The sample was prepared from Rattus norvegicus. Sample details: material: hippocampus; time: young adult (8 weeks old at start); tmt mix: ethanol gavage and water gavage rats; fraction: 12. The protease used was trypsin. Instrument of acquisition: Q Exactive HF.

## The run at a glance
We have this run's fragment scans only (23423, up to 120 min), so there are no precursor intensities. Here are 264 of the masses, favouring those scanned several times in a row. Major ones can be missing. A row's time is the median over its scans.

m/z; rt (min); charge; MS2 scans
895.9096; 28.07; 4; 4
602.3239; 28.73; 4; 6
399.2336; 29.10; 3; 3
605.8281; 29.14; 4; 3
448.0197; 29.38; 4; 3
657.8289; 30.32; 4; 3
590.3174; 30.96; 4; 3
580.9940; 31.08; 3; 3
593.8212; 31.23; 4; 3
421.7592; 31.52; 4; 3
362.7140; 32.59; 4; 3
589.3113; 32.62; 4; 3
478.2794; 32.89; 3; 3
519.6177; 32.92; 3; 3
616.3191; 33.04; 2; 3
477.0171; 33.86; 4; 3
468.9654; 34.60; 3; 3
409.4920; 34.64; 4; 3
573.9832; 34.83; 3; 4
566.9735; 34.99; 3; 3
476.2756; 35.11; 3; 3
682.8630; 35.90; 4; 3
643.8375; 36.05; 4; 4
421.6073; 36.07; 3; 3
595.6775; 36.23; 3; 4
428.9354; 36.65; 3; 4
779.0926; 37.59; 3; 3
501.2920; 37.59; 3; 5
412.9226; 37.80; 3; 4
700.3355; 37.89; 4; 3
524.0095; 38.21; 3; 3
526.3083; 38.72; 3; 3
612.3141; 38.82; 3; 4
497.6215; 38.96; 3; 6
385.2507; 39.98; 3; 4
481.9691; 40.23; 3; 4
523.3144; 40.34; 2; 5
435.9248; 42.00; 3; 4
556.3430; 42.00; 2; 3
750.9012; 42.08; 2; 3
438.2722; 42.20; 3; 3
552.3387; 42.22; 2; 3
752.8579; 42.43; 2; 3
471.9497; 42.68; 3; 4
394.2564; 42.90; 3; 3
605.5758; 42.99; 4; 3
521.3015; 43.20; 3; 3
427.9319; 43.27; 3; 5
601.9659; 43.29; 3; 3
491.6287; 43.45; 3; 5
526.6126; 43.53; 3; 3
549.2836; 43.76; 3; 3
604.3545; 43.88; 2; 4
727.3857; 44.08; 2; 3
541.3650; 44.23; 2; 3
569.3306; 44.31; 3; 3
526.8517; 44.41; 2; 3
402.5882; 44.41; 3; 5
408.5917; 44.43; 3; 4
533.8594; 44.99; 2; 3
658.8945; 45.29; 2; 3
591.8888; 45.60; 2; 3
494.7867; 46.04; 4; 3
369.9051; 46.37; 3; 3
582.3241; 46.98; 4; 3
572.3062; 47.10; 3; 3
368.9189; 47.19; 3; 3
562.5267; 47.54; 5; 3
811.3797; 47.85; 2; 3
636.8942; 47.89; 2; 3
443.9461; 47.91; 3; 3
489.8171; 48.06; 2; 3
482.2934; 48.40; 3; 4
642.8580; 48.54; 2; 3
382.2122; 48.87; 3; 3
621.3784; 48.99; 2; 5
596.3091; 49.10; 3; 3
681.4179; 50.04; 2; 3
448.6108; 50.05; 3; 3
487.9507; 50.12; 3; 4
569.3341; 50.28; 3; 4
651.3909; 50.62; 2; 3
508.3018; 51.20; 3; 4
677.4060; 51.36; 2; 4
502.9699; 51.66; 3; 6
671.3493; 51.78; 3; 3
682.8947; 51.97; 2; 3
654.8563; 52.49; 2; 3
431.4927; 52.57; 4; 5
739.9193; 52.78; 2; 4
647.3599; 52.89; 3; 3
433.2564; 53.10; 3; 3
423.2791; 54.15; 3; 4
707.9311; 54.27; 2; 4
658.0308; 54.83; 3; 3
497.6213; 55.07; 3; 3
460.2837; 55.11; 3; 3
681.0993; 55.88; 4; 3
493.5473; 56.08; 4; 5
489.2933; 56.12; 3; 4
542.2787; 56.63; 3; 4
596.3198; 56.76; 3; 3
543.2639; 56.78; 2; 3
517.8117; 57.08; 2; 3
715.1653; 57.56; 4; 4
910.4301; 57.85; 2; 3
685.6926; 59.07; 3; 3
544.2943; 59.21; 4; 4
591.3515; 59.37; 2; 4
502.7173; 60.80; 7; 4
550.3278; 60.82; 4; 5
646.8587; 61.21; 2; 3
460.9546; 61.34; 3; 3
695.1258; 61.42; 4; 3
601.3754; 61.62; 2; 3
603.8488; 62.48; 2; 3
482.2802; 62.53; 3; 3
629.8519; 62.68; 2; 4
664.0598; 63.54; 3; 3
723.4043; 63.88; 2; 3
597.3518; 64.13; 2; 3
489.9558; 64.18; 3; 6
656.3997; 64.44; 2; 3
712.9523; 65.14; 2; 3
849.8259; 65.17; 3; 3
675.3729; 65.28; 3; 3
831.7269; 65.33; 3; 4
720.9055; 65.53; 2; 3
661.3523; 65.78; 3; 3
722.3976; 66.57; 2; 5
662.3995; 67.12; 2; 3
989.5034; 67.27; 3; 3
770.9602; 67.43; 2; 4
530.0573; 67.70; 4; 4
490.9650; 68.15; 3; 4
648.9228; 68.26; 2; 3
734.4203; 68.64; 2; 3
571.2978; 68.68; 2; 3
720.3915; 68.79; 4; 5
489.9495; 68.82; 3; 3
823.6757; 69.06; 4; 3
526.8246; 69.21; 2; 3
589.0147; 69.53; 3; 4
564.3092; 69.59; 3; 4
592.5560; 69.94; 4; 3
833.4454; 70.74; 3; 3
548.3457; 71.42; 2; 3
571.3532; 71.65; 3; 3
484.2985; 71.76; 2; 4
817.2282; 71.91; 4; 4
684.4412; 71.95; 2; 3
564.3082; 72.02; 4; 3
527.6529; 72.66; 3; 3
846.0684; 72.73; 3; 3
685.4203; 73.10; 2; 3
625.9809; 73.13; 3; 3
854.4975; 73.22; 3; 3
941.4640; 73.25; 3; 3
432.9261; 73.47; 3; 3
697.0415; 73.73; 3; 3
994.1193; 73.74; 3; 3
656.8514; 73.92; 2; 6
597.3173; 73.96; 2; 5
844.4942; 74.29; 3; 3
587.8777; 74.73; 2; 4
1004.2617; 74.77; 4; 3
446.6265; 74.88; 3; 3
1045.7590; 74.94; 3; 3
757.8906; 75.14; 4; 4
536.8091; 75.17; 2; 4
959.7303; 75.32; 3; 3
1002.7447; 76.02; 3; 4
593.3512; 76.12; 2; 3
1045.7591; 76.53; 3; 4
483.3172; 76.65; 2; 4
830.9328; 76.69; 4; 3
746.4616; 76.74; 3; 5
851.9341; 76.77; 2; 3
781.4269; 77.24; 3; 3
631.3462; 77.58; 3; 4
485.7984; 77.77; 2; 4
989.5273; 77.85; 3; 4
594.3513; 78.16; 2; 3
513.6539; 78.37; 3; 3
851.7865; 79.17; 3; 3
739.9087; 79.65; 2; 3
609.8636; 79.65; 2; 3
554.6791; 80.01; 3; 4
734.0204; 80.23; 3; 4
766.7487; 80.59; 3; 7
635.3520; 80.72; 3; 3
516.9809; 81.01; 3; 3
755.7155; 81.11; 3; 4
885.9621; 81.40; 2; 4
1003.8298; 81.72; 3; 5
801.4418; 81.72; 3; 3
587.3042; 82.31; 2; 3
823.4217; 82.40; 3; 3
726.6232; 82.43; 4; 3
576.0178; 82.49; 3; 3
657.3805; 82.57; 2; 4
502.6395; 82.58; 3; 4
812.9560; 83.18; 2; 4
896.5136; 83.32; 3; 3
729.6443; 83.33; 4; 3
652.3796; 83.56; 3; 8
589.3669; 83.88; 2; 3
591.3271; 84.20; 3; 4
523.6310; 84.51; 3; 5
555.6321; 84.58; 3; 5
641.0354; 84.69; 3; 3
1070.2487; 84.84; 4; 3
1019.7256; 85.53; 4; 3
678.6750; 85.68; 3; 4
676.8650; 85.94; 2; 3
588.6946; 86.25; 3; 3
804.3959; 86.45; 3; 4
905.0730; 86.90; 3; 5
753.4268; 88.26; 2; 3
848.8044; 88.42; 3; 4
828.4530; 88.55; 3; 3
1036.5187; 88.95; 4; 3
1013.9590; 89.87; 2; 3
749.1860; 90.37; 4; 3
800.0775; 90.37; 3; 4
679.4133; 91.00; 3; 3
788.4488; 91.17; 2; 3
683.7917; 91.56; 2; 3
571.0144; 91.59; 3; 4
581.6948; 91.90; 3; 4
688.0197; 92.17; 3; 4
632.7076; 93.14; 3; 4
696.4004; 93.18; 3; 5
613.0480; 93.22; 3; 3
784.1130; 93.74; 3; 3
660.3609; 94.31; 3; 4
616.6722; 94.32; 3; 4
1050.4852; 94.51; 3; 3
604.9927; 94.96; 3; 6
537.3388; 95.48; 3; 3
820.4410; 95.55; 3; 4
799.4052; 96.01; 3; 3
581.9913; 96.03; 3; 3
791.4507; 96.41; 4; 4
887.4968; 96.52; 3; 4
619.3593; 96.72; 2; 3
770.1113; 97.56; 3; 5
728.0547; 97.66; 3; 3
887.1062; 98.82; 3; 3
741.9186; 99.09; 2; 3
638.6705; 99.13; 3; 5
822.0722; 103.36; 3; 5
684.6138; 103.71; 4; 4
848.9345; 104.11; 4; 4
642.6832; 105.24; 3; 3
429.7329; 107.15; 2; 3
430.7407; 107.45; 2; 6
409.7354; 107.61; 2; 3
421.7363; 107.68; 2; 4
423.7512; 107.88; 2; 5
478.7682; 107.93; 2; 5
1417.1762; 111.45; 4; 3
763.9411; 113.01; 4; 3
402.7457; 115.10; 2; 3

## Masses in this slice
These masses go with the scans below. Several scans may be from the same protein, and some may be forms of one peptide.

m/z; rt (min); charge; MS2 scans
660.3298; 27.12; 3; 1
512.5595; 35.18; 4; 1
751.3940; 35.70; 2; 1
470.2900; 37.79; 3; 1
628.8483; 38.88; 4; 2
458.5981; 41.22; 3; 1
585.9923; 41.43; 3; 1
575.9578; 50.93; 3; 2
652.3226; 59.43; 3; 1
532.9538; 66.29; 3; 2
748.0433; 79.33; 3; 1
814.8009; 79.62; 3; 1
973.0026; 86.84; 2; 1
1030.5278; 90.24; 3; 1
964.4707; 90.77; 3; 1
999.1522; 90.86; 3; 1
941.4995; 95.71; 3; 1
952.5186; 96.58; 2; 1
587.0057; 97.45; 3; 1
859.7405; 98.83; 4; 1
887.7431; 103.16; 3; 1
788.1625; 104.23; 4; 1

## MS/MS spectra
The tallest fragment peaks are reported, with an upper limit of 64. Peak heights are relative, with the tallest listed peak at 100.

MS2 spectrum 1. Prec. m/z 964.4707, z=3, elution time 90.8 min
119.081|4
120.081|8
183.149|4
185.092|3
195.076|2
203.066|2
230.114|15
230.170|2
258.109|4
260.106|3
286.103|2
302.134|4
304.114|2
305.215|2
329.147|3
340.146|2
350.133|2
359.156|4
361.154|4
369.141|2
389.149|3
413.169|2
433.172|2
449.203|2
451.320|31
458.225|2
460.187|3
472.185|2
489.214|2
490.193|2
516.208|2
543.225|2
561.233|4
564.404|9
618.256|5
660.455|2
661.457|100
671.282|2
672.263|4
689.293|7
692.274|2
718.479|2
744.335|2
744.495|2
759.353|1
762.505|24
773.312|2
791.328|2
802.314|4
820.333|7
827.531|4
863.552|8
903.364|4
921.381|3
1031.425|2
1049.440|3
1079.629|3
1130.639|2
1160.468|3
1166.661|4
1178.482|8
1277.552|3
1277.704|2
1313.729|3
Fragment matches: 661.457 is y3, 451.320 is y1, 762.505 is y4, 230.114 is b2, 564.404 is y2, 1178.482 is b10, 863.552 is y5, 120.081 is imm. F, 689.293 is b6, 820.333 is b7, 618.256 is b5, 302.134 is VSD internal, 1166.661 is y8, 361.154 is b3, 258.109 is QE internal, 672.263 is b6-NH3, 903.364 is b8-H2O, 359.156 is TQE internal, 460.187 is MQEA internal, 260.106 is QM internal, 389.149 is MQE internal, 1160.468 is b10-H2O, 921.381 is b8, 1049.440 is b9, 329.147 is QEA internal, 1313.729 is y9, 1079.629 is y7, 1277.552 is b11, 671.282 is b6-H2O, 1031.425 is b9-H2O, 449.203 is SDVF internal, 490.193 is MTQE internal, 286.103 is SDT-H2O internal, 489.214 is b4, 203.066 is SD internal, 744.495 is y4-H2O, 350.133 is FSD internal, 433.172 is EAMT internal, 305.215 is cleaved tag, 458.225 is TQEV internal, 472.185 is b4-NH3, 304.114 is SDT internal
Peptide: TQMQEAMTQEVSDVFSDTTTPIK[TMTpro] (0.99)
From: Vinculin (Vcl, P85972)

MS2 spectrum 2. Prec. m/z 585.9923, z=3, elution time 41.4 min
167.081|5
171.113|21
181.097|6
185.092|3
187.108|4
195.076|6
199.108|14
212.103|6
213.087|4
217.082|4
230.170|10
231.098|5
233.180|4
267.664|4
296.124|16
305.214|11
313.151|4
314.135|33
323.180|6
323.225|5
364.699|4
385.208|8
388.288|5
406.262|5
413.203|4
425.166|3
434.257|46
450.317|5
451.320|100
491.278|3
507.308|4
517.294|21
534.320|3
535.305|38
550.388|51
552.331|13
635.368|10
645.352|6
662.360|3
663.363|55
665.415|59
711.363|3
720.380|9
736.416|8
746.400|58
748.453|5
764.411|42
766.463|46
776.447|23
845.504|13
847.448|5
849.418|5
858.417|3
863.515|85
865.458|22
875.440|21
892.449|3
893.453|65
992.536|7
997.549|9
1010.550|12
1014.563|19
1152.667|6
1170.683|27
Fragment matches: 451.320 is y1, 863.515 is y5, 893.453 is b5, 665.415 is y3, 746.400 is b4-H2O, 663.363 is b3, 550.388 is y2, 766.463 is y4, 434.257 is b1, 764.411 is b4, 535.305 is b2, 314.135 is PTD internal, 865.458 is a5, 517.294 is b2-H2O, 171.113 is PT-CO internal, 875.440 is b5-H2O, 296.124 is PTD-H2O internal, 199.108 is PT internal, 845.504 is y5-H2O, 305.214 is cleaved tag, 635.368 is a3, 736.416 is a4, 645.352 is b3-H2O, 181.097 is PT-H2O internal, 748.453 is y4-H2O, 231.098 is TE internal, 406.262 is a1, 213.087 is TE-H2O internal, 507.308 is a2, 217.082 is TD internal, 413.203 is PTDV internal
Peptide: [TMTpro]-ETQTEPTDVK[TMTpro] (0.99)
From: Breast carcinoma-amplified sequence 1 homolog (Bcas1, Q3ZB98)

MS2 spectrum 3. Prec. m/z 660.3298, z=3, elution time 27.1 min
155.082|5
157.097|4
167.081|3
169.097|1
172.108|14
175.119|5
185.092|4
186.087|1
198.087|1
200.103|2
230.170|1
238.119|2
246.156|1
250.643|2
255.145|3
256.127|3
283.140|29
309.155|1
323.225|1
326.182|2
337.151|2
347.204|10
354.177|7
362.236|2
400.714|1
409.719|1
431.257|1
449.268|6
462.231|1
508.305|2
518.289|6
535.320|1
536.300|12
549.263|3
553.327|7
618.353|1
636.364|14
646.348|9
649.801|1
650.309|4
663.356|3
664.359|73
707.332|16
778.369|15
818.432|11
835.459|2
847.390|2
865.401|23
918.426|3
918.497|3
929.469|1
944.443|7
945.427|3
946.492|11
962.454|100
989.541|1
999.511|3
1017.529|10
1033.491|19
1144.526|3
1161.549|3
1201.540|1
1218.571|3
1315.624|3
Fragment matches: 962.454 is y10, 664.359 is b4, 283.140 is QPG internal, 865.401 is y9, 1033.491 is y11, 707.332 is y7, 778.369 is y8, 172.108 is QA-CO internal, 636.364 is a4, 536.300 is b3, 946.492 is b7, 818.432 is b6, 1017.529 is b8, 347.204 is y3, 646.348 is b4-H2O, 354.177 is PGQA internal, 944.443 is y10-H2O, 449.268 is b2, 518.289 is b3-H2O, 175.119 is y1, 155.082 is PG internal, 650.309 is y6, 185.092 is PS internal, 157.097 is PS-CO internal, 1218.571 is y13, 1161.549 is y12, 1315.624 is y14, 945.427 is y10-NH3, 549.263 is y5, 999.511 is b8-H2O, 167.081 is PS-H2O internal, 256.127 is APS internal, 918.497 is a7, 1144.526 is y12-NH3, 362.236 is b1, 238.119 is APS-H2O internal, 847.390 is y9-H2O, 508.305 is a3, 200.103 is QA internal, 246.156 is y2, 649.801 is y14-NH3^2+, 431.257 is b2-H2O, 462.231 is y4, 1201.540 is y13-NH3, 186.087 is GQ internal, 169.097 is AP internal, 929.469 is b7-NH3
Peptide: [TMTpro]-GSSQPGQAPSAGTSDTAR (0.99)
From: Breast carcinoma-amplified sequence 1 homolog (Bcas1, Q3ZB98)

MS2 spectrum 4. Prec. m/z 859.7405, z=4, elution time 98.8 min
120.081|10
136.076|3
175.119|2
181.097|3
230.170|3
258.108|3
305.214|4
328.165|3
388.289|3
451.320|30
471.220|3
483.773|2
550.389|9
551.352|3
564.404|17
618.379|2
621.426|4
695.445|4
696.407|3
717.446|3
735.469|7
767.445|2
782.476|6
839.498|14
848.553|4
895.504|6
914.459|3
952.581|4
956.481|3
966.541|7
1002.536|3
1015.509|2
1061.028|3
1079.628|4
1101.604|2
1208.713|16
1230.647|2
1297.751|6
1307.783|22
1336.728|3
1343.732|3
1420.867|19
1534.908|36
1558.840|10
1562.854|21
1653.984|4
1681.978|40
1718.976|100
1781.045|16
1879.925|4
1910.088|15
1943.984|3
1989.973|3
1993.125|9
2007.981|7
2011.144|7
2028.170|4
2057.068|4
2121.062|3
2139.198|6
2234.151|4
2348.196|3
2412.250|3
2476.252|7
Fragment matches: 1681.978 is b9, 1534.908 is b8, 451.320 is y1, 1307.783 is b6, 1420.867 is b7, 564.404 is y2, 1208.713 is b5, 1781.045 is b10, 1910.088 is b11, 839.498 is y5, 120.081 is imm. F, 1993.125 is b12-H2O, 2011.144 is b12, 2139.198 is b13, 1297.751 is y9, 782.476 is y4, 952.581 is y6, 1653.984 is a9, 695.445 is y3, 305.214 is cleaved tag
Peptide: [TMTpro]-DK[TMTpro]DLQVLNFVETQPTFIGSMIK[TMTpro] (0.99)
From: Protein SERAC1 (Serac1, A0ABK0L0E4)

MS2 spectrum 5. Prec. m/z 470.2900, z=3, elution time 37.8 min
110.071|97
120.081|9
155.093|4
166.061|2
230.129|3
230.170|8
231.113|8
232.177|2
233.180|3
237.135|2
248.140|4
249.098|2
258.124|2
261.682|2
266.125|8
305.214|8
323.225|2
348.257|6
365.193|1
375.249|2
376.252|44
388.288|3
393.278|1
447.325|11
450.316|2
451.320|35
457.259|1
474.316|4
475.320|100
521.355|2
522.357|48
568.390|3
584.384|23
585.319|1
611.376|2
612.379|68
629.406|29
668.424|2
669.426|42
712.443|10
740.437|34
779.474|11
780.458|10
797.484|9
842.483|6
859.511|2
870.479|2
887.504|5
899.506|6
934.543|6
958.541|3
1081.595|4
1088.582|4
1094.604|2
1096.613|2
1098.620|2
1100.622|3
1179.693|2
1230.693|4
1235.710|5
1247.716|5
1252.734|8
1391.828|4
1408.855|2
Fragment matches: 475.320 is b2, 110.071 is imm. H, 612.379 is b3, 522.357 is y2, 376.252 is b1, 669.426 is y3, 451.320 is y1, 740.437 is b4, 584.384 is a3, 779.474 is y4-H2O, 447.325 is a2, 780.458 is y4-NH3, 712.443 is a4, 120.081 is imm. F, 797.484 is y4, 305.214 is cleaved tag, 266.125 is HQ internal, 348.257 is a1, 934.543 is y5, 887.504 is b5, 958.541 is b6, 237.135 is VH internal, 859.511 is a5, 261.682 is y2^2+, 870.479 is b5-NH3, 1408.855 is precursor, 365.193 is VHQ internal
Peptide: [TMTpro]-AVHQFAK[TMTpro] (0.99)
From: Ephrin type-A receptor 7 (Epha7, P54759)

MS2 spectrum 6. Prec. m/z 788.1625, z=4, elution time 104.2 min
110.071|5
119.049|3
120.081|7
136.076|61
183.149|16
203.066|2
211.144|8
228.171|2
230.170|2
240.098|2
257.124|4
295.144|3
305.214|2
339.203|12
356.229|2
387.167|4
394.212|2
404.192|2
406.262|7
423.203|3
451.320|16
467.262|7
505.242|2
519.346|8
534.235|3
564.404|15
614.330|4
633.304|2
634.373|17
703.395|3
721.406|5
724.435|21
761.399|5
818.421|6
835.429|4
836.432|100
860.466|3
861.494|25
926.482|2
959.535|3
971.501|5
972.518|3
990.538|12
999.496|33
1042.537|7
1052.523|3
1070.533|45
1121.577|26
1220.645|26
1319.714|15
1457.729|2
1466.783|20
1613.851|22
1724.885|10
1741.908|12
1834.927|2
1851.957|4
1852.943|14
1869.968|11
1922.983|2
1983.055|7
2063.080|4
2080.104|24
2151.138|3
Fragment matches: 836.432 is b5, 136.076 is imm. Y, 1070.533 is b7, 999.496 is b6, 1121.577 is y6, 1220.645 is y7, 861.494 is y4, 2080.104 is y14, 1613.851 is y10, 724.435 is y3, 1466.783 is y9, 634.373 is b3, 451.320 is y1, 183.149 is PL-CO internal, 564.404 is y2, 1319.714 is y8, 1852.943 is y12-NH3, 1741.908 is y11, 339.203 is PLQ internal, 990.538 is y5, 1869.968 is y12, 1724.885 is y11-NH3, 519.346 is b2, 211.144 is PL internal, 1042.537 is a7, 406.262 is b1, 467.262 is PLQQ internal, 1983.055 is y13, 120.081 is imm. F, 818.421 is b5-H2O, 110.071 is imm. H, 721.406 is b4, 971.501 is a6, 761.399 is PLQQFF internal, 2063.080 is y14-NH3, 257.124 is QQ internal, 1851.957 is y12-H2O, 614.330 is PLQQF internal, 1052.523 is b7-H2O, 703.395 is b4-H2O, 972.518 is y5-H2O, 295.144 is FF internal, 423.203 is QFF internal, 2151.138 is y15, 926.482 is y12-H2O^2+, 404.192 is QQF internal, 203.066 is DS internal, 305.214 is cleaved tag, 394.212 is FFV internal
Peptide: [TMTpro]-TLDSDYAPLQQFFVVMEHC[Carbamidomethyl]LK[TMTpro] (0.99)
From: Protein RUFY3 (Rufy3, Q5FVJ0)

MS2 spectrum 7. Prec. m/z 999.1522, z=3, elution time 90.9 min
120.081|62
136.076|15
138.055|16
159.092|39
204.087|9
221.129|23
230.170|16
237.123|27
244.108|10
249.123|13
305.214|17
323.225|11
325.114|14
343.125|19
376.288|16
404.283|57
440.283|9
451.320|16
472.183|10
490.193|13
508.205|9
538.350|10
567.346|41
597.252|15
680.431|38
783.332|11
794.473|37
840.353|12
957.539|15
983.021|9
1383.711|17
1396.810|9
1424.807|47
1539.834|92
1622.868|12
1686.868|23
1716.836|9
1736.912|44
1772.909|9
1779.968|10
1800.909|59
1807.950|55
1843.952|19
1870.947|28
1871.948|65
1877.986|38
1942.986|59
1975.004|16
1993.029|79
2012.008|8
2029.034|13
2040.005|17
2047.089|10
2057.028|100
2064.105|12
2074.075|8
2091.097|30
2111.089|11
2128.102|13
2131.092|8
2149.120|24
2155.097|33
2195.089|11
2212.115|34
Fragment matches: none
Peptide: unknown

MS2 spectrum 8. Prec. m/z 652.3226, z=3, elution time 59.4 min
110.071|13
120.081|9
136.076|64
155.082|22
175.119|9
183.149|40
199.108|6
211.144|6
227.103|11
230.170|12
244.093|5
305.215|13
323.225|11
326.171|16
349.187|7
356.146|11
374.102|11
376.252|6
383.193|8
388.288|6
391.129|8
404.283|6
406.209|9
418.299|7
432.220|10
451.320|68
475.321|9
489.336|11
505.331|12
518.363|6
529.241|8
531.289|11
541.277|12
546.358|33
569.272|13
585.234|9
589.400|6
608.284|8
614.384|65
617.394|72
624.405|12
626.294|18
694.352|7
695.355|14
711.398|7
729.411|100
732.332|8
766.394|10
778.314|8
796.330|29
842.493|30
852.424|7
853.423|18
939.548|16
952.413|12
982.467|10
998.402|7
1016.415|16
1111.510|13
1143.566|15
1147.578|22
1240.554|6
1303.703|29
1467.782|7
Fragment matches: 729.411 is y3, 451.320 is y1, 614.384 is y2, 136.076 is imm. Y, 183.149 is PI-CO internal, 842.493 is y4, 796.330 is b8, 155.082 is PG internal, 326.171 is PID internal, 939.548 is y5, 1016.415 is b10, 569.272 is PPPGGY internal, 305.215 is cleaved tag, 952.413 is b10-CH4SO, 374.102 is b3-NH3, 406.209 is PPPGG internal, 585.234 is b5, 391.129 is b3, 778.314 is b8-H2O, 383.193 is GPID internal, 732.332 is b8-CH4SO, 529.241 is PPGGYG internal, 998.402 is b10-H2O, 349.187 is PPPG internal, 711.398 is y3-H2O, 1467.782 is y11, 211.144 is PI internal, 244.093 is b2
Peptide: QDM[Oxidation]PPPGGYGPIDYK[TMTpro] (0.99)
From: NADH dehydrogenase [ubiquinone] 1 alpha subcomplex subunit 13 (Yjefn3, A0ABK0LD16)

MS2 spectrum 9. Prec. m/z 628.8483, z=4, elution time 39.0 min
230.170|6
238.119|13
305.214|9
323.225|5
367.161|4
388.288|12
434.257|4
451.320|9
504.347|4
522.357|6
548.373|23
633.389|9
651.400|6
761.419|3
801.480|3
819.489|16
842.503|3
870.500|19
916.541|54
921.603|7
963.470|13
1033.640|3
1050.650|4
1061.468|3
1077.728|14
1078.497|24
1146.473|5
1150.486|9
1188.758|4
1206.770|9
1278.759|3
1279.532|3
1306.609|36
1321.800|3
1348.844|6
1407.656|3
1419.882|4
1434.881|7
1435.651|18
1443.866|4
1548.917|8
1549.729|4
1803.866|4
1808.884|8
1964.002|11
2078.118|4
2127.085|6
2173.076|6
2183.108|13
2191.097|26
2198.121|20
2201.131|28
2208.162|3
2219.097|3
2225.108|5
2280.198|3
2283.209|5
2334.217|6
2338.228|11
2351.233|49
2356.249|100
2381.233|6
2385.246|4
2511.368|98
Fragment matches: 1306.609 is b8, 1078.497 is b6, 548.373 is y2, 1435.651 is b9, 1077.728 is y4, 963.470 is b5, 451.320 is y1, 305.214 is cleaved tag, 1206.770 is y5, 1434.881 is y7, 434.257 is b1, 1188.758 is y5-H2O, 1407.656 is a9, 1321.800 is y6, 1061.468 is b6-NH3
Peptide: [TMTpro]-EEREDDIDEPK[TMTpro]PK[TMTpro] (0.99)
From: Cell division cycle and apoptosis regulator protein 1 (Ccar1, D4A2P1)

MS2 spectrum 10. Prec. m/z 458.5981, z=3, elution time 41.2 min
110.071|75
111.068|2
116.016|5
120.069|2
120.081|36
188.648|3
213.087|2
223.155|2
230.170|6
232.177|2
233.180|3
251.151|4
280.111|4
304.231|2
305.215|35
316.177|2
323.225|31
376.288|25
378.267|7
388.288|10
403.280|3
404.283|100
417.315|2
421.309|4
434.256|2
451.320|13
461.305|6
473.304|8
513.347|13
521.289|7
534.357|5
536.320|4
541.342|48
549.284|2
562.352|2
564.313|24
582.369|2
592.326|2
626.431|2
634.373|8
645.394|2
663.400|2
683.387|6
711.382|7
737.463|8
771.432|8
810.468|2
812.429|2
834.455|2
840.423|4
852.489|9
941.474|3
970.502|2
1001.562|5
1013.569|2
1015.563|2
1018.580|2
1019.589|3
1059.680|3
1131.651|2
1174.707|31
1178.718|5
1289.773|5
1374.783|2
Fragment matches: none
Peptide: none found

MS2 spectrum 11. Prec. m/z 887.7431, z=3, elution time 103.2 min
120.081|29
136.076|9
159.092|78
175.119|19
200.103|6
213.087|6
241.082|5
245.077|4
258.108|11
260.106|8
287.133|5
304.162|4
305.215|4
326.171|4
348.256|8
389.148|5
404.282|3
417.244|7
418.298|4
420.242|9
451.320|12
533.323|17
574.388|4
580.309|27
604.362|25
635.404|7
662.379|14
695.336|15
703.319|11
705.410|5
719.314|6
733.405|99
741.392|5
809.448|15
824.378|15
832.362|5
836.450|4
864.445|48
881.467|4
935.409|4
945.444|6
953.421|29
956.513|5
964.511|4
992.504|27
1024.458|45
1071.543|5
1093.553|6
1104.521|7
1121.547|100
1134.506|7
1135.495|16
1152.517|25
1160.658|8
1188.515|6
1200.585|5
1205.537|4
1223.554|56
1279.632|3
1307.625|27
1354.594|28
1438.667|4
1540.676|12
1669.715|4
Fragment matches: 1121.547 is b7, 733.405 is b4, 159.092 is imm. W, 1223.554 is y10, 864.445 is b5, 1024.458 is y8, 953.421 is y7, 1354.594 is y11, 1307.625 is b8, 992.504 is b6, 580.309 is y4, 604.362 is b3, 1152.517 is y9, 175.119 is y1, 533.323 is b2, 1135.495 is y9-NH3, 824.378 is y6, 695.336 is y5, 1540.676 is y12, 258.108 is QE internal, 420.242 is b1, 136.076 is imm. Y, 260.106 is MQ internal, 1134.506 is y9-H2O, 417.244 is y3, 1104.521 is b7-NH3, 200.103 is AQ internal, 1093.553 is a7, 705.410 is a4, 389.148 is EMQ internal, 287.133 is y2-NH3, 1669.715 is y13, 935.409 is y7-H2O, 304.162 is y2, 964.511 is a6, 245.077 is ED internal, 305.215 is cleaved tag, 1438.667 is b9, 1205.537 is y10-H2O, 836.450 is a5, 1279.632 is a8
Peptide: [TMTpro]-DLAEMQEWMAQAEEDYLER (0.99)
From: Utrophin (Utrn, G3V7L1)

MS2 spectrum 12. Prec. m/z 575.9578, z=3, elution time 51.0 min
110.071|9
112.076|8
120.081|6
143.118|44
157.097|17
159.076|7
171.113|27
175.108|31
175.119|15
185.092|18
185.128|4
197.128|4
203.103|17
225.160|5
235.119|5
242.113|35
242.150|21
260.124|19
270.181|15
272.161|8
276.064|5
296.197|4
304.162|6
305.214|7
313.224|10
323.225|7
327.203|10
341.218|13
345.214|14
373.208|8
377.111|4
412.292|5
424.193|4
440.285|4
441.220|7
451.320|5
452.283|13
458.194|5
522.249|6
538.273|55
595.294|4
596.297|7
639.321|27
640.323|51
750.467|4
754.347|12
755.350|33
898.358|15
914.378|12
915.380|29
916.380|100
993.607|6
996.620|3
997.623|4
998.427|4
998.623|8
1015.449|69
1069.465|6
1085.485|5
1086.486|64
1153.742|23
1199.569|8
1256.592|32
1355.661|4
Fragment matches: none
Peptide: no reliable match

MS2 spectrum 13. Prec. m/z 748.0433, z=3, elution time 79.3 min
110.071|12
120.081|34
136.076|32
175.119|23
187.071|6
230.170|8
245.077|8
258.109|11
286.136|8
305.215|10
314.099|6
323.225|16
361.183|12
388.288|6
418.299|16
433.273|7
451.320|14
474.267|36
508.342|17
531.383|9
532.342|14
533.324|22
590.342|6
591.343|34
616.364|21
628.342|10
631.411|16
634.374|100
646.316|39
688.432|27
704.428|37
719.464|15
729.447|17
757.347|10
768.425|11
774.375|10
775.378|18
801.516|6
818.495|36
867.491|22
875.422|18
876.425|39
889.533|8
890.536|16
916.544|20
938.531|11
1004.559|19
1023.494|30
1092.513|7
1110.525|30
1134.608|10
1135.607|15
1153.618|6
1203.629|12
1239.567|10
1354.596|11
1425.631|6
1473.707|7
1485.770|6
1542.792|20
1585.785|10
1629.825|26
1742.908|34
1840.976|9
Fragment matches: 634.374 is b3, 646.316 is y6, 474.267 is y4, 818.495 is b5, 120.081 is imm. F, 175.119 is y1, 533.324 is b2, 616.364 is b3-H2O, 1004.559 is b7, 875.422 is y8, 729.447 is b4-H2O, 418.299 is b1, 361.183 is y3, 258.109 is AAD internal, 305.215 is cleaved tag, 774.375 is y7, 757.347 is y7-NH3, 889.533 is b6
Peptide: [TMTpro]-IDTIAADESFTQGDLGER (0.99)
From: Ephrin type-A receptor 7 (Epha7, P54759)

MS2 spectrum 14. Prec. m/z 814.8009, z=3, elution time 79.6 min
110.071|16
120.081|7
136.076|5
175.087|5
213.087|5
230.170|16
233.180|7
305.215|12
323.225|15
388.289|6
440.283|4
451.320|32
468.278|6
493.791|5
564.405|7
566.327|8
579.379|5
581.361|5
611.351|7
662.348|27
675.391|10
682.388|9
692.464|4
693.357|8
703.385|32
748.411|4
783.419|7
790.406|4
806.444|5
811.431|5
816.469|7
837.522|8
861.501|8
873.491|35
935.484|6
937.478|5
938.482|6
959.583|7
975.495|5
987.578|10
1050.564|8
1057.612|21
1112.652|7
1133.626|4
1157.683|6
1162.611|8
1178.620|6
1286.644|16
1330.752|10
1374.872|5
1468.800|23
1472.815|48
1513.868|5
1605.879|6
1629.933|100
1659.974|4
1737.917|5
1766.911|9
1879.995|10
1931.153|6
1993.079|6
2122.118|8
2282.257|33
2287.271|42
Fragment matches: 451.320 is y1, 305.215 is cleaved tag, 1330.752 is b6, 837.522 is y4, 564.405 is y2, 783.419 is b4, 120.081 is imm. F, 1112.652 is y6, 1605.879 is b8, 468.278 is b1, 136.076 is imm. Y, 581.361 is b2, 440.283 is a1, 1659.974 is y8
Peptide: [TMTpro]-YLSDK[TMTpro]DFQC[Carbamidomethyl]LIK[TMTpro] (0.90)
From: PX domain-containing protein kinase-like protein (Pxk, Q4FZZ1)

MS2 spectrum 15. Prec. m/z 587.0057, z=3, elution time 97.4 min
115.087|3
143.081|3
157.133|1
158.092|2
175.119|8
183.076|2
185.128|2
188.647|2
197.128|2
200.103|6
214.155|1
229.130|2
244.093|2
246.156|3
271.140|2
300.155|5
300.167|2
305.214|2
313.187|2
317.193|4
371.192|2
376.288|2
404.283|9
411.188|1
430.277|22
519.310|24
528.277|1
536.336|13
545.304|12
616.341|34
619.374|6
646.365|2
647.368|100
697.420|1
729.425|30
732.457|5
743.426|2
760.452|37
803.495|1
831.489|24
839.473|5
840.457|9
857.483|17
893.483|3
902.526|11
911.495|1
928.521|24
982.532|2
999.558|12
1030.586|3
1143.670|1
Fragment matches: 647.368 is b3, 760.452 is b4, 616.341 is y6, 729.425 is y7, 928.521 is y9, 519.310 is b2, 831.489 is b5, 430.277 is y4, 857.483 is y8, 999.558 is y10, 545.304 is y5, 902.526 is b6, 840.457 is y8-NH3, 404.283 is b1, 175.119 is y1, 619.374 is a3, 200.103 is AQ internal, 732.457 is a4, 839.473 is y8-H2O, 300.155 is LAD internal, 317.193 is y3, 1030.586 is b7, 143.081 is AA internal, 246.156 is y2, 115.087 is AA-CO internal, 229.130 is y2-NH3, 185.128 is LA internal, 300.167 is y3-NH3, 982.532 is y10-NH3, 371.192 is ADLA internal, 271.140 is AAQ internal, 158.092 is y1-NH3, 743.426 is b4-NH3, 244.093 is DQ internal, 305.214 is cleaved tag, 376.288 is a1, 313.187 is QLA internal, 911.495 is y9-NH3, 157.133 is LA-CO internal, 528.277 is y5-NH3, 803.495 is a5, 1143.670 is b8
Peptide: [TMTpro]-VDQLAAQLADLAAR (0.99)
From: Vinculin (Vcl, P85972)

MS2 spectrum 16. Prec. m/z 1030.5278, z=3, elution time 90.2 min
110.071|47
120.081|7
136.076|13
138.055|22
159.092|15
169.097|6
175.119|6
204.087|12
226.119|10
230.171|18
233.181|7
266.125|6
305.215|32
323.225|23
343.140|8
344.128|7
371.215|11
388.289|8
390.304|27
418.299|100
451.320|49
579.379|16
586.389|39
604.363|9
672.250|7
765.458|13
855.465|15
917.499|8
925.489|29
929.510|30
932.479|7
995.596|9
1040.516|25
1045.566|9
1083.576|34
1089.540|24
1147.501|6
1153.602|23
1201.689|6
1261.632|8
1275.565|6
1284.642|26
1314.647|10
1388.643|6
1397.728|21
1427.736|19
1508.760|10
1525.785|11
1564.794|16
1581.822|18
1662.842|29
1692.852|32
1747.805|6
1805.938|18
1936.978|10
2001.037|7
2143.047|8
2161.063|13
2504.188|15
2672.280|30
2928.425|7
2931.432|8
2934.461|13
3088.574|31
Fragment matches: 418.299 is b1, 451.320 is y1, 110.071 is imm. H, 586.389 is b3, 305.215 is cleaved tag, 1692.852 is b13, 2672.280 is y20, 929.510 is b6, 1662.842 is y10, 925.489 is y4, 390.304 is a1, 1284.642 is y7, 1040.516 is y5, 1089.540 is b7, 1153.602 is y6, 1397.728 is y8, 1427.736 is b11, 1805.938 is b14, 579.379 is y2, 1564.794 is b12, 159.092 is imm. W, 2504.188 is y18, 2161.063 is y15, 765.458 is y3, 1525.785 is y9, 226.119 is PAG internal, 1314.647 is b10, 1508.760 is y9-NH3, 1936.978 is b15, 2143.047 is y15-H2O, 2001.037 is y14, 672.250 is PAPMDC[Carbamidomethyl] internal, 344.128 is PMD internal, 266.125 is HQ internal, 169.097 is PA internal
Peptide: [TMTpro]-LPAPMDC[Carbamidomethyl]PAGLHQLMLDC[Carbamidomethyl]WQK[TMTpro] (0.99)
From: Ephrin type-A receptor 7 (Epha7, P54759)

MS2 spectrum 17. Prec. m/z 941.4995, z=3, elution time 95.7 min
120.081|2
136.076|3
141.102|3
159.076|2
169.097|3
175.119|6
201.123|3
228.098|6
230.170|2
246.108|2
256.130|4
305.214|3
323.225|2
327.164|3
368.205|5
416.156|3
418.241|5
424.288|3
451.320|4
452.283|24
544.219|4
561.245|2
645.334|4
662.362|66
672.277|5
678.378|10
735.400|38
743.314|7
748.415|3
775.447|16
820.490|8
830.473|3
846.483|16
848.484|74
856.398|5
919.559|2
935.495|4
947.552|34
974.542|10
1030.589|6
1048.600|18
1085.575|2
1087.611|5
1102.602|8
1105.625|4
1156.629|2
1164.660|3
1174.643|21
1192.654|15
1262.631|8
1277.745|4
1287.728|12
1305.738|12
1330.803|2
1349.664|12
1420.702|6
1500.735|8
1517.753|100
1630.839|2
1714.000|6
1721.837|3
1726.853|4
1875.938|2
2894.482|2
Fragment matches: 1517.753 is y14, 848.484 is b5, 662.362 is y6, 735.400 is b4, 947.552 is b6, 452.283 is b1, 1174.643 is b9-H2O, 1048.600 is b7, 775.447 is y7, 846.483 is y8, 1192.654 is b9, 1305.738 is b10, 1349.664 is y12, 1287.728 is b10-H2O, 974.542 is y9, 678.378 is b3, 1262.631 is y11, 1500.735 is y14-NH3, 820.490 is a5, 1102.602 is y10, 228.098 is TGS-H2O internal, 175.119 is y1, 1030.589 is b7-H2O, 1420.702 is y13, 672.277 is PASC[Carbamidomethyl]QQ internal, 418.241 is y4, 1087.611 is b8-H2O, 645.334 is y6-NH3, 544.219 is PASC[Carbamidomethyl]Q internal, 256.130 is PAS internal, 935.495 is precursor-H2O^3+, 1277.745 is a10, 1105.625 is b8, 169.097 is PA internal, 424.288 is a1, 201.123 is VT internal, 1164.660 is a9, 141.102 is PA-CO internal, 305.214 is cleaved tag, 830.473 is b5-H2O, 120.081 is imm. F, 919.559 is a6, 1085.575 is y10-NH3, 1630.839 is y15, 159.076 is TG internal, 1875.938 is y18, 246.108 is TGS internal
Peptide: [TMTpro]-FPEGLVTGSLPASC[Carbamidomethyl]QQALPFGSVR (0.99)
From: Centrosomal protein of 41 kDa (Cep41, A6IEH4)

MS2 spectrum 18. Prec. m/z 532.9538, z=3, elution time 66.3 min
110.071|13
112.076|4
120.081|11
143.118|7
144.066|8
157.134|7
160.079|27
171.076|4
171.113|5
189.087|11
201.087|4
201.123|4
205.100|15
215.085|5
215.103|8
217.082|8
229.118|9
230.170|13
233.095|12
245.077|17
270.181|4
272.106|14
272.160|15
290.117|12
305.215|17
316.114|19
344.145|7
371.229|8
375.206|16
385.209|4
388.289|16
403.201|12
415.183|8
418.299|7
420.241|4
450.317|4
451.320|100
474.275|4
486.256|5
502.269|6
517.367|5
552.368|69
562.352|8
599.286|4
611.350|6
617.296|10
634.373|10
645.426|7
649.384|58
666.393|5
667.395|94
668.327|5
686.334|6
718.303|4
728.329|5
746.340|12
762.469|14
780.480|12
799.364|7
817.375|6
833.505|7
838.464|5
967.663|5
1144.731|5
Fragment matches: 451.320 is y1, 667.395 is y3, 552.368 is y2, 649.384 is y3-H2O, 316.114 is DEA internal, 305.215 is cleaved tag, 245.077 is DE internal, 375.206 is a4, 272.160 is TGL internal, 205.100 is a2, 272.106 is b3-H2O, 762.469 is y4-H2O, 233.095 is b2, 290.117 is b3, 403.201 is b4, 780.480 is y4, 746.340 is b7, 189.087 is DT-CO internal, 617.296 is b6, 229.118 is ID internal, 371.229 is TGLV internal, 415.183 is VDEA internal, 217.082 is DT internal, 215.103 is VD internal, 344.145 is VDE internal, 799.364 is b8-H2O, 143.118 is GL-CO internal, 833.505 is y5-H2O, 817.375 is b8, 502.269 is b5, 215.085 is b2-H2O, 171.113 is GL internal, 728.329 is b7-H2O, 385.209 is GLVD internal, 474.275 is a5, 599.286 is b6-H2O, 201.087 is EA internal, 270.181 is GLV internal, 201.123 is ID-CO internal
Peptide: MTGLVDEAIDTK[TMTpro] (0.99)
From: Vinculin (Vcl, P85972)

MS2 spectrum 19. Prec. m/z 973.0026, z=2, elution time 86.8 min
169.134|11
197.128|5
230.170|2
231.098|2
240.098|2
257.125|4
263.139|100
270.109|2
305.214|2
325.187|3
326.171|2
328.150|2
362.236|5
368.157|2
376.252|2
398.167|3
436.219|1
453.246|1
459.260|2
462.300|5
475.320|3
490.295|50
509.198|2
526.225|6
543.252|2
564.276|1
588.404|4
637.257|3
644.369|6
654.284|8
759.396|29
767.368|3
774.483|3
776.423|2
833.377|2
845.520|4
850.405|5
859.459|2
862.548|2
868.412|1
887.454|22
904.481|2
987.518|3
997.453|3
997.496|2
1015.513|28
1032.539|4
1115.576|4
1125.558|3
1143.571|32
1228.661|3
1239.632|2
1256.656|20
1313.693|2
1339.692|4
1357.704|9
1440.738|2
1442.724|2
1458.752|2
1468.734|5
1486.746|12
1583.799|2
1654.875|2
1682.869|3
Fragment matches: 263.139 is y2, 490.295 is b2, 1143.571 is b8, 759.396 is b5, 1015.513 is b7, 887.454 is b6, 1256.656 is b9, 1486.746 is b11, 169.134 is PV-CO internal, 1357.704 is b10, 654.284 is PGDQQQ internal, 644.369 is b4, 526.225 is PGDQQ internal, 1468.734 is b11-H2O, 462.300 is a2, 197.128 is PV internal, 362.236 is b1, 1339.692 is b10-H2O, 257.125 is QQ internal, 1115.576 is a8, 398.167 is QPGD internal, 1682.869 is b13, 1228.661 is a9, 987.518 is a7, 1125.558 is b8-H2O, 459.260 is y4, 328.150 is TEP internal, 1458.752 is a11, 231.098 is TE internal, 270.109 is PGD internal, 326.171 is EPV internal, 1583.799 is b12, 859.459 is a6, 997.496 is b7-H2O, 305.214 is cleaved tag, 1239.632 is b9-NH3, 1654.875 is a13
Peptide: [TMTpro]-GQPGDQQQLTEPVPF (0.99)
From: Aminopeptidase B (Rnpep, O09175)

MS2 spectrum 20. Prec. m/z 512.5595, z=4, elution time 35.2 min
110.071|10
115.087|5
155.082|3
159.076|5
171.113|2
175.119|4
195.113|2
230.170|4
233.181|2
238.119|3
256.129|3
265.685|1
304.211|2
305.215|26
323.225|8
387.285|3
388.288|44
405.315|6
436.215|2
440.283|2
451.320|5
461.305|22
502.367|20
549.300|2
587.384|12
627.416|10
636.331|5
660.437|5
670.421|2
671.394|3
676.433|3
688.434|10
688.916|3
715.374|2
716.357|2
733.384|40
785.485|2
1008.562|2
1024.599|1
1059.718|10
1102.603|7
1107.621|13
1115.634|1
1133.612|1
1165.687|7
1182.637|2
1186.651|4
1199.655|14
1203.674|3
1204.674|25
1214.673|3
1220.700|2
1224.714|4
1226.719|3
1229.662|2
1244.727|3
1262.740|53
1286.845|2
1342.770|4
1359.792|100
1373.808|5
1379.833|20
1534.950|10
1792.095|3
Fragment matches: 1359.792 is y10, 1262.740 is y9, 733.384 is y7, 305.215 is cleaved tag, 587.384 is GPK[TMTpro] internal, 1059.718 is K[TMTpro]PPK[TMTpro] internal, 627.416 is PK[TMTpro]P internal, 688.434 is b4, 1165.687 is y8, 159.076 is b2, 636.331 is y6, 660.437 is a4, 1342.770 is y10-NH3, 175.119 is y1, 1792.095 is y11, 1244.727 is y9-H2O, 256.129 is b3, 155.082 is GP internal, 238.119 is b3-H2O, 436.215 is y4, 549.300 is y5, 716.357 is y7-NH3, 785.485 is b5, 195.113 is PP internal, 715.374 is y7-H2O, 670.421 is b4-H2O
Peptide: TGPK[TMTpro]PPK[TMTpro]PSLSSSR (0.99)
From: Guanylate cyclase soluble subunit alpha-2 (Gucy1a2, Q9WVI4)

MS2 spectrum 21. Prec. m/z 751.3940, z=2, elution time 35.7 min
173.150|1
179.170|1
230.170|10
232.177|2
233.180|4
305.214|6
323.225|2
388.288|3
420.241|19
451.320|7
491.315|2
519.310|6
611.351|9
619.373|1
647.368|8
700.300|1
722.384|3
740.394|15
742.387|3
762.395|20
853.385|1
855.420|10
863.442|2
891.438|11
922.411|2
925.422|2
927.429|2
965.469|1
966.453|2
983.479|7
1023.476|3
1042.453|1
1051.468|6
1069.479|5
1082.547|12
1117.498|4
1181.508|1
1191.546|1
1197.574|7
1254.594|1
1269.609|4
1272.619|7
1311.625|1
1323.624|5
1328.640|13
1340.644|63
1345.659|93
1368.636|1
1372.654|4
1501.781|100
Fragment matches: 1501.781 is precursor, 762.395 is b4, 420.241 is b1, 740.394 is y3, 1082.547 is y6, 891.438 is b5, 855.420 is y4, 611.351 is y2, 647.368 is b3, 451.320 is y1, 983.479 is y5, 305.214 is cleaved tag, 519.310 is b2, 1051.468 is b6, 722.384 is y3-H2O, 1023.476 is a6, 742.387 is precursor-H2O^2+, 966.453 is y5-NH3, 863.442 is a5, 491.315 is a2, 619.373 is a3, 965.469 is y5-H2O
Peptide: [TMTpro]-DVQDEC[Carbamidomethyl]K[TMTpro] (0.99)
From: Oxaloacetate tautomerase FAHD1, mitochondrial (Fahd1, Q6AYQ8)

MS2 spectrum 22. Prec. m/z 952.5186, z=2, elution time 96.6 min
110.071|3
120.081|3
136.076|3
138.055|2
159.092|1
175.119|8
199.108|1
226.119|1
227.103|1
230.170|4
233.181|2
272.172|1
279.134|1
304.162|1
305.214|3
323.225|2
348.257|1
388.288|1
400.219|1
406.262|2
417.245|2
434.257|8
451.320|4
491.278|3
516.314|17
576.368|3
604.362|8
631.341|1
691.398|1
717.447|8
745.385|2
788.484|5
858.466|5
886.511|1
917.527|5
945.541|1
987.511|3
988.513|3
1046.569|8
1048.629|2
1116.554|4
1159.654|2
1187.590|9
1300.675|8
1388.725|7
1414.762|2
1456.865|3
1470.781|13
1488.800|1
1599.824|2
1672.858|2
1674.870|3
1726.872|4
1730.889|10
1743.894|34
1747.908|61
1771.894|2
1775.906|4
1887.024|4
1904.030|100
Fragment matches: 1904.030 is precursor, 516.314 is y4, 1470.781 is y13, 1187.590 is y10, 717.447 is b4, 175.119 is y1, 604.362 is b3, 1300.675 is y11, 1046.569 is b7, 434.257 is b1, 1388.725 is b10, 788.484 is b5, 858.466 is y7, 917.527 is b6, 1116.554 is y9, 576.368 is a3, 491.278 is b2, 305.214 is cleaved tag, 988.513 is y8 M+1, 987.511 is y8, 1159.654 is b8, 745.385 is y6, 406.262 is a1, 417.245 is y3, 631.341 is y5, 400.219 is y3-NH3, 304.162 is y2
Peptide: [TMTpro]-EGLLAEEINDVLER (0.99)
From: Utrophin (Utrn, G3V7L1)

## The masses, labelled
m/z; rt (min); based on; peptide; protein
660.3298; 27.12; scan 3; [TMTpro]-GSSQPGQAPSAGTSDTAR; Bcas1
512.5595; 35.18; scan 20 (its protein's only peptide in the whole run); TGPK[TMTpro]PPK[TMTpro]PSLSSSR; Gucy1a2 (rests on one peptide)
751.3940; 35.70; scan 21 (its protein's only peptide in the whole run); [TMTpro]-DVQDEC[Carbamidomethyl]K[TMTpro]; Fahd1 (rests on one peptide)
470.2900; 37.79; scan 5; [TMTpro]-AVHQFAK[TMTpro]; Epha7
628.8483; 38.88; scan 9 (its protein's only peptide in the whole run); [TMTpro]-EEREDDIDEPK[TMTpro]PK[TMTpro]; Ccar1 (rests on one peptide)
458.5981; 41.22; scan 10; unlabelled; -
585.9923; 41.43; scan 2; [TMTpro]-ETQTEPTDVK[TMTpro]; Bcas1
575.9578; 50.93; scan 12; unlabelled; -
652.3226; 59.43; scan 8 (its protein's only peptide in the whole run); QDM[Oxidation]PPPGGYGPIDYK[TMTpro]; Yjefn3 (rests on one peptide)
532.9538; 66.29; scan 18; MTGLVDEAIDTK[TMTpro]; Vcl
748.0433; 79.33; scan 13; [TMTpro]-IDTIAADESFTQGDLGER; Epha7
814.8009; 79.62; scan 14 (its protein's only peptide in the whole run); [TMTpro]-YLSDK[TMTpro]DFQC[Carbamidomethyl]LIK[TMTpro]; Pxk (rests on one peptide)
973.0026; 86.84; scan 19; [TMTpro]-GQPGDQQQLTEPVPF; Rnpep
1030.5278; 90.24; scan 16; [TMTpro]-LPAPMDC[Carbamidomethyl]PAGLHQLMLDC[Carbamidomethyl]WQK[TMTpro]; Epha7
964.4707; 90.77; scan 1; TQMQEAMTQEVSDVFSDTTTPIK[TMTpro]; Vcl
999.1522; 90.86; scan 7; unlabelled; -
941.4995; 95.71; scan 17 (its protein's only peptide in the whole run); [TMTpro]-FPEGLVTGSLPASC[Carbamidomethyl]QQALPFGSVR; Cep41 (rests on one peptide)
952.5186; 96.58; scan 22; [TMTpro]-EGLLAEEINDVLER; Utrn
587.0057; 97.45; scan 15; [TMTpro]-VDQLAAQLADLAAR; Vcl
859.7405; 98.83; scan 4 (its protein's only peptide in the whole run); [TMTpro]-DK[TMTpro]DLQVLNFVETQPTFIGSMIK[TMTpro]; Serac1 (rests on one peptide)
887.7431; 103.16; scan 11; [TMTpro]-DLAEMQEWMAQAEEDYLER; Utrn
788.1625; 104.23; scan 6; [TMTpro]-TLDSDYAPLQQFFVVMEHC[Carbamidomethyl]LK[TMTpro]; Rufy3

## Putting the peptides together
- Scans 1, 15 and 18: 3 peptides of Vinculin (Vcl, P85972). These scans cover residues 548-561, 585-607 and 709-720 of its 1066 residues.
- Scans 2 and 3: 2 peptides of Breast carcinoma-amplified sequence 1 homolog (Bcas1, Q3ZB98). These scans cover residues 342-359 and 422-431 of its 589 residues.
- Scans 5, 13 and 16: 3 peptides of Ephrin type-A receptor 7 (Epha7, P54759). These scans cover residues 146-163, 620-626 and 855-875 of its 998 residues.
- Scans 11 and 22: 2 peptides of Utrophin (Utrn, G3V7L1). These scans cover residues 762-775 and 1133-1151 of its 3419 residues.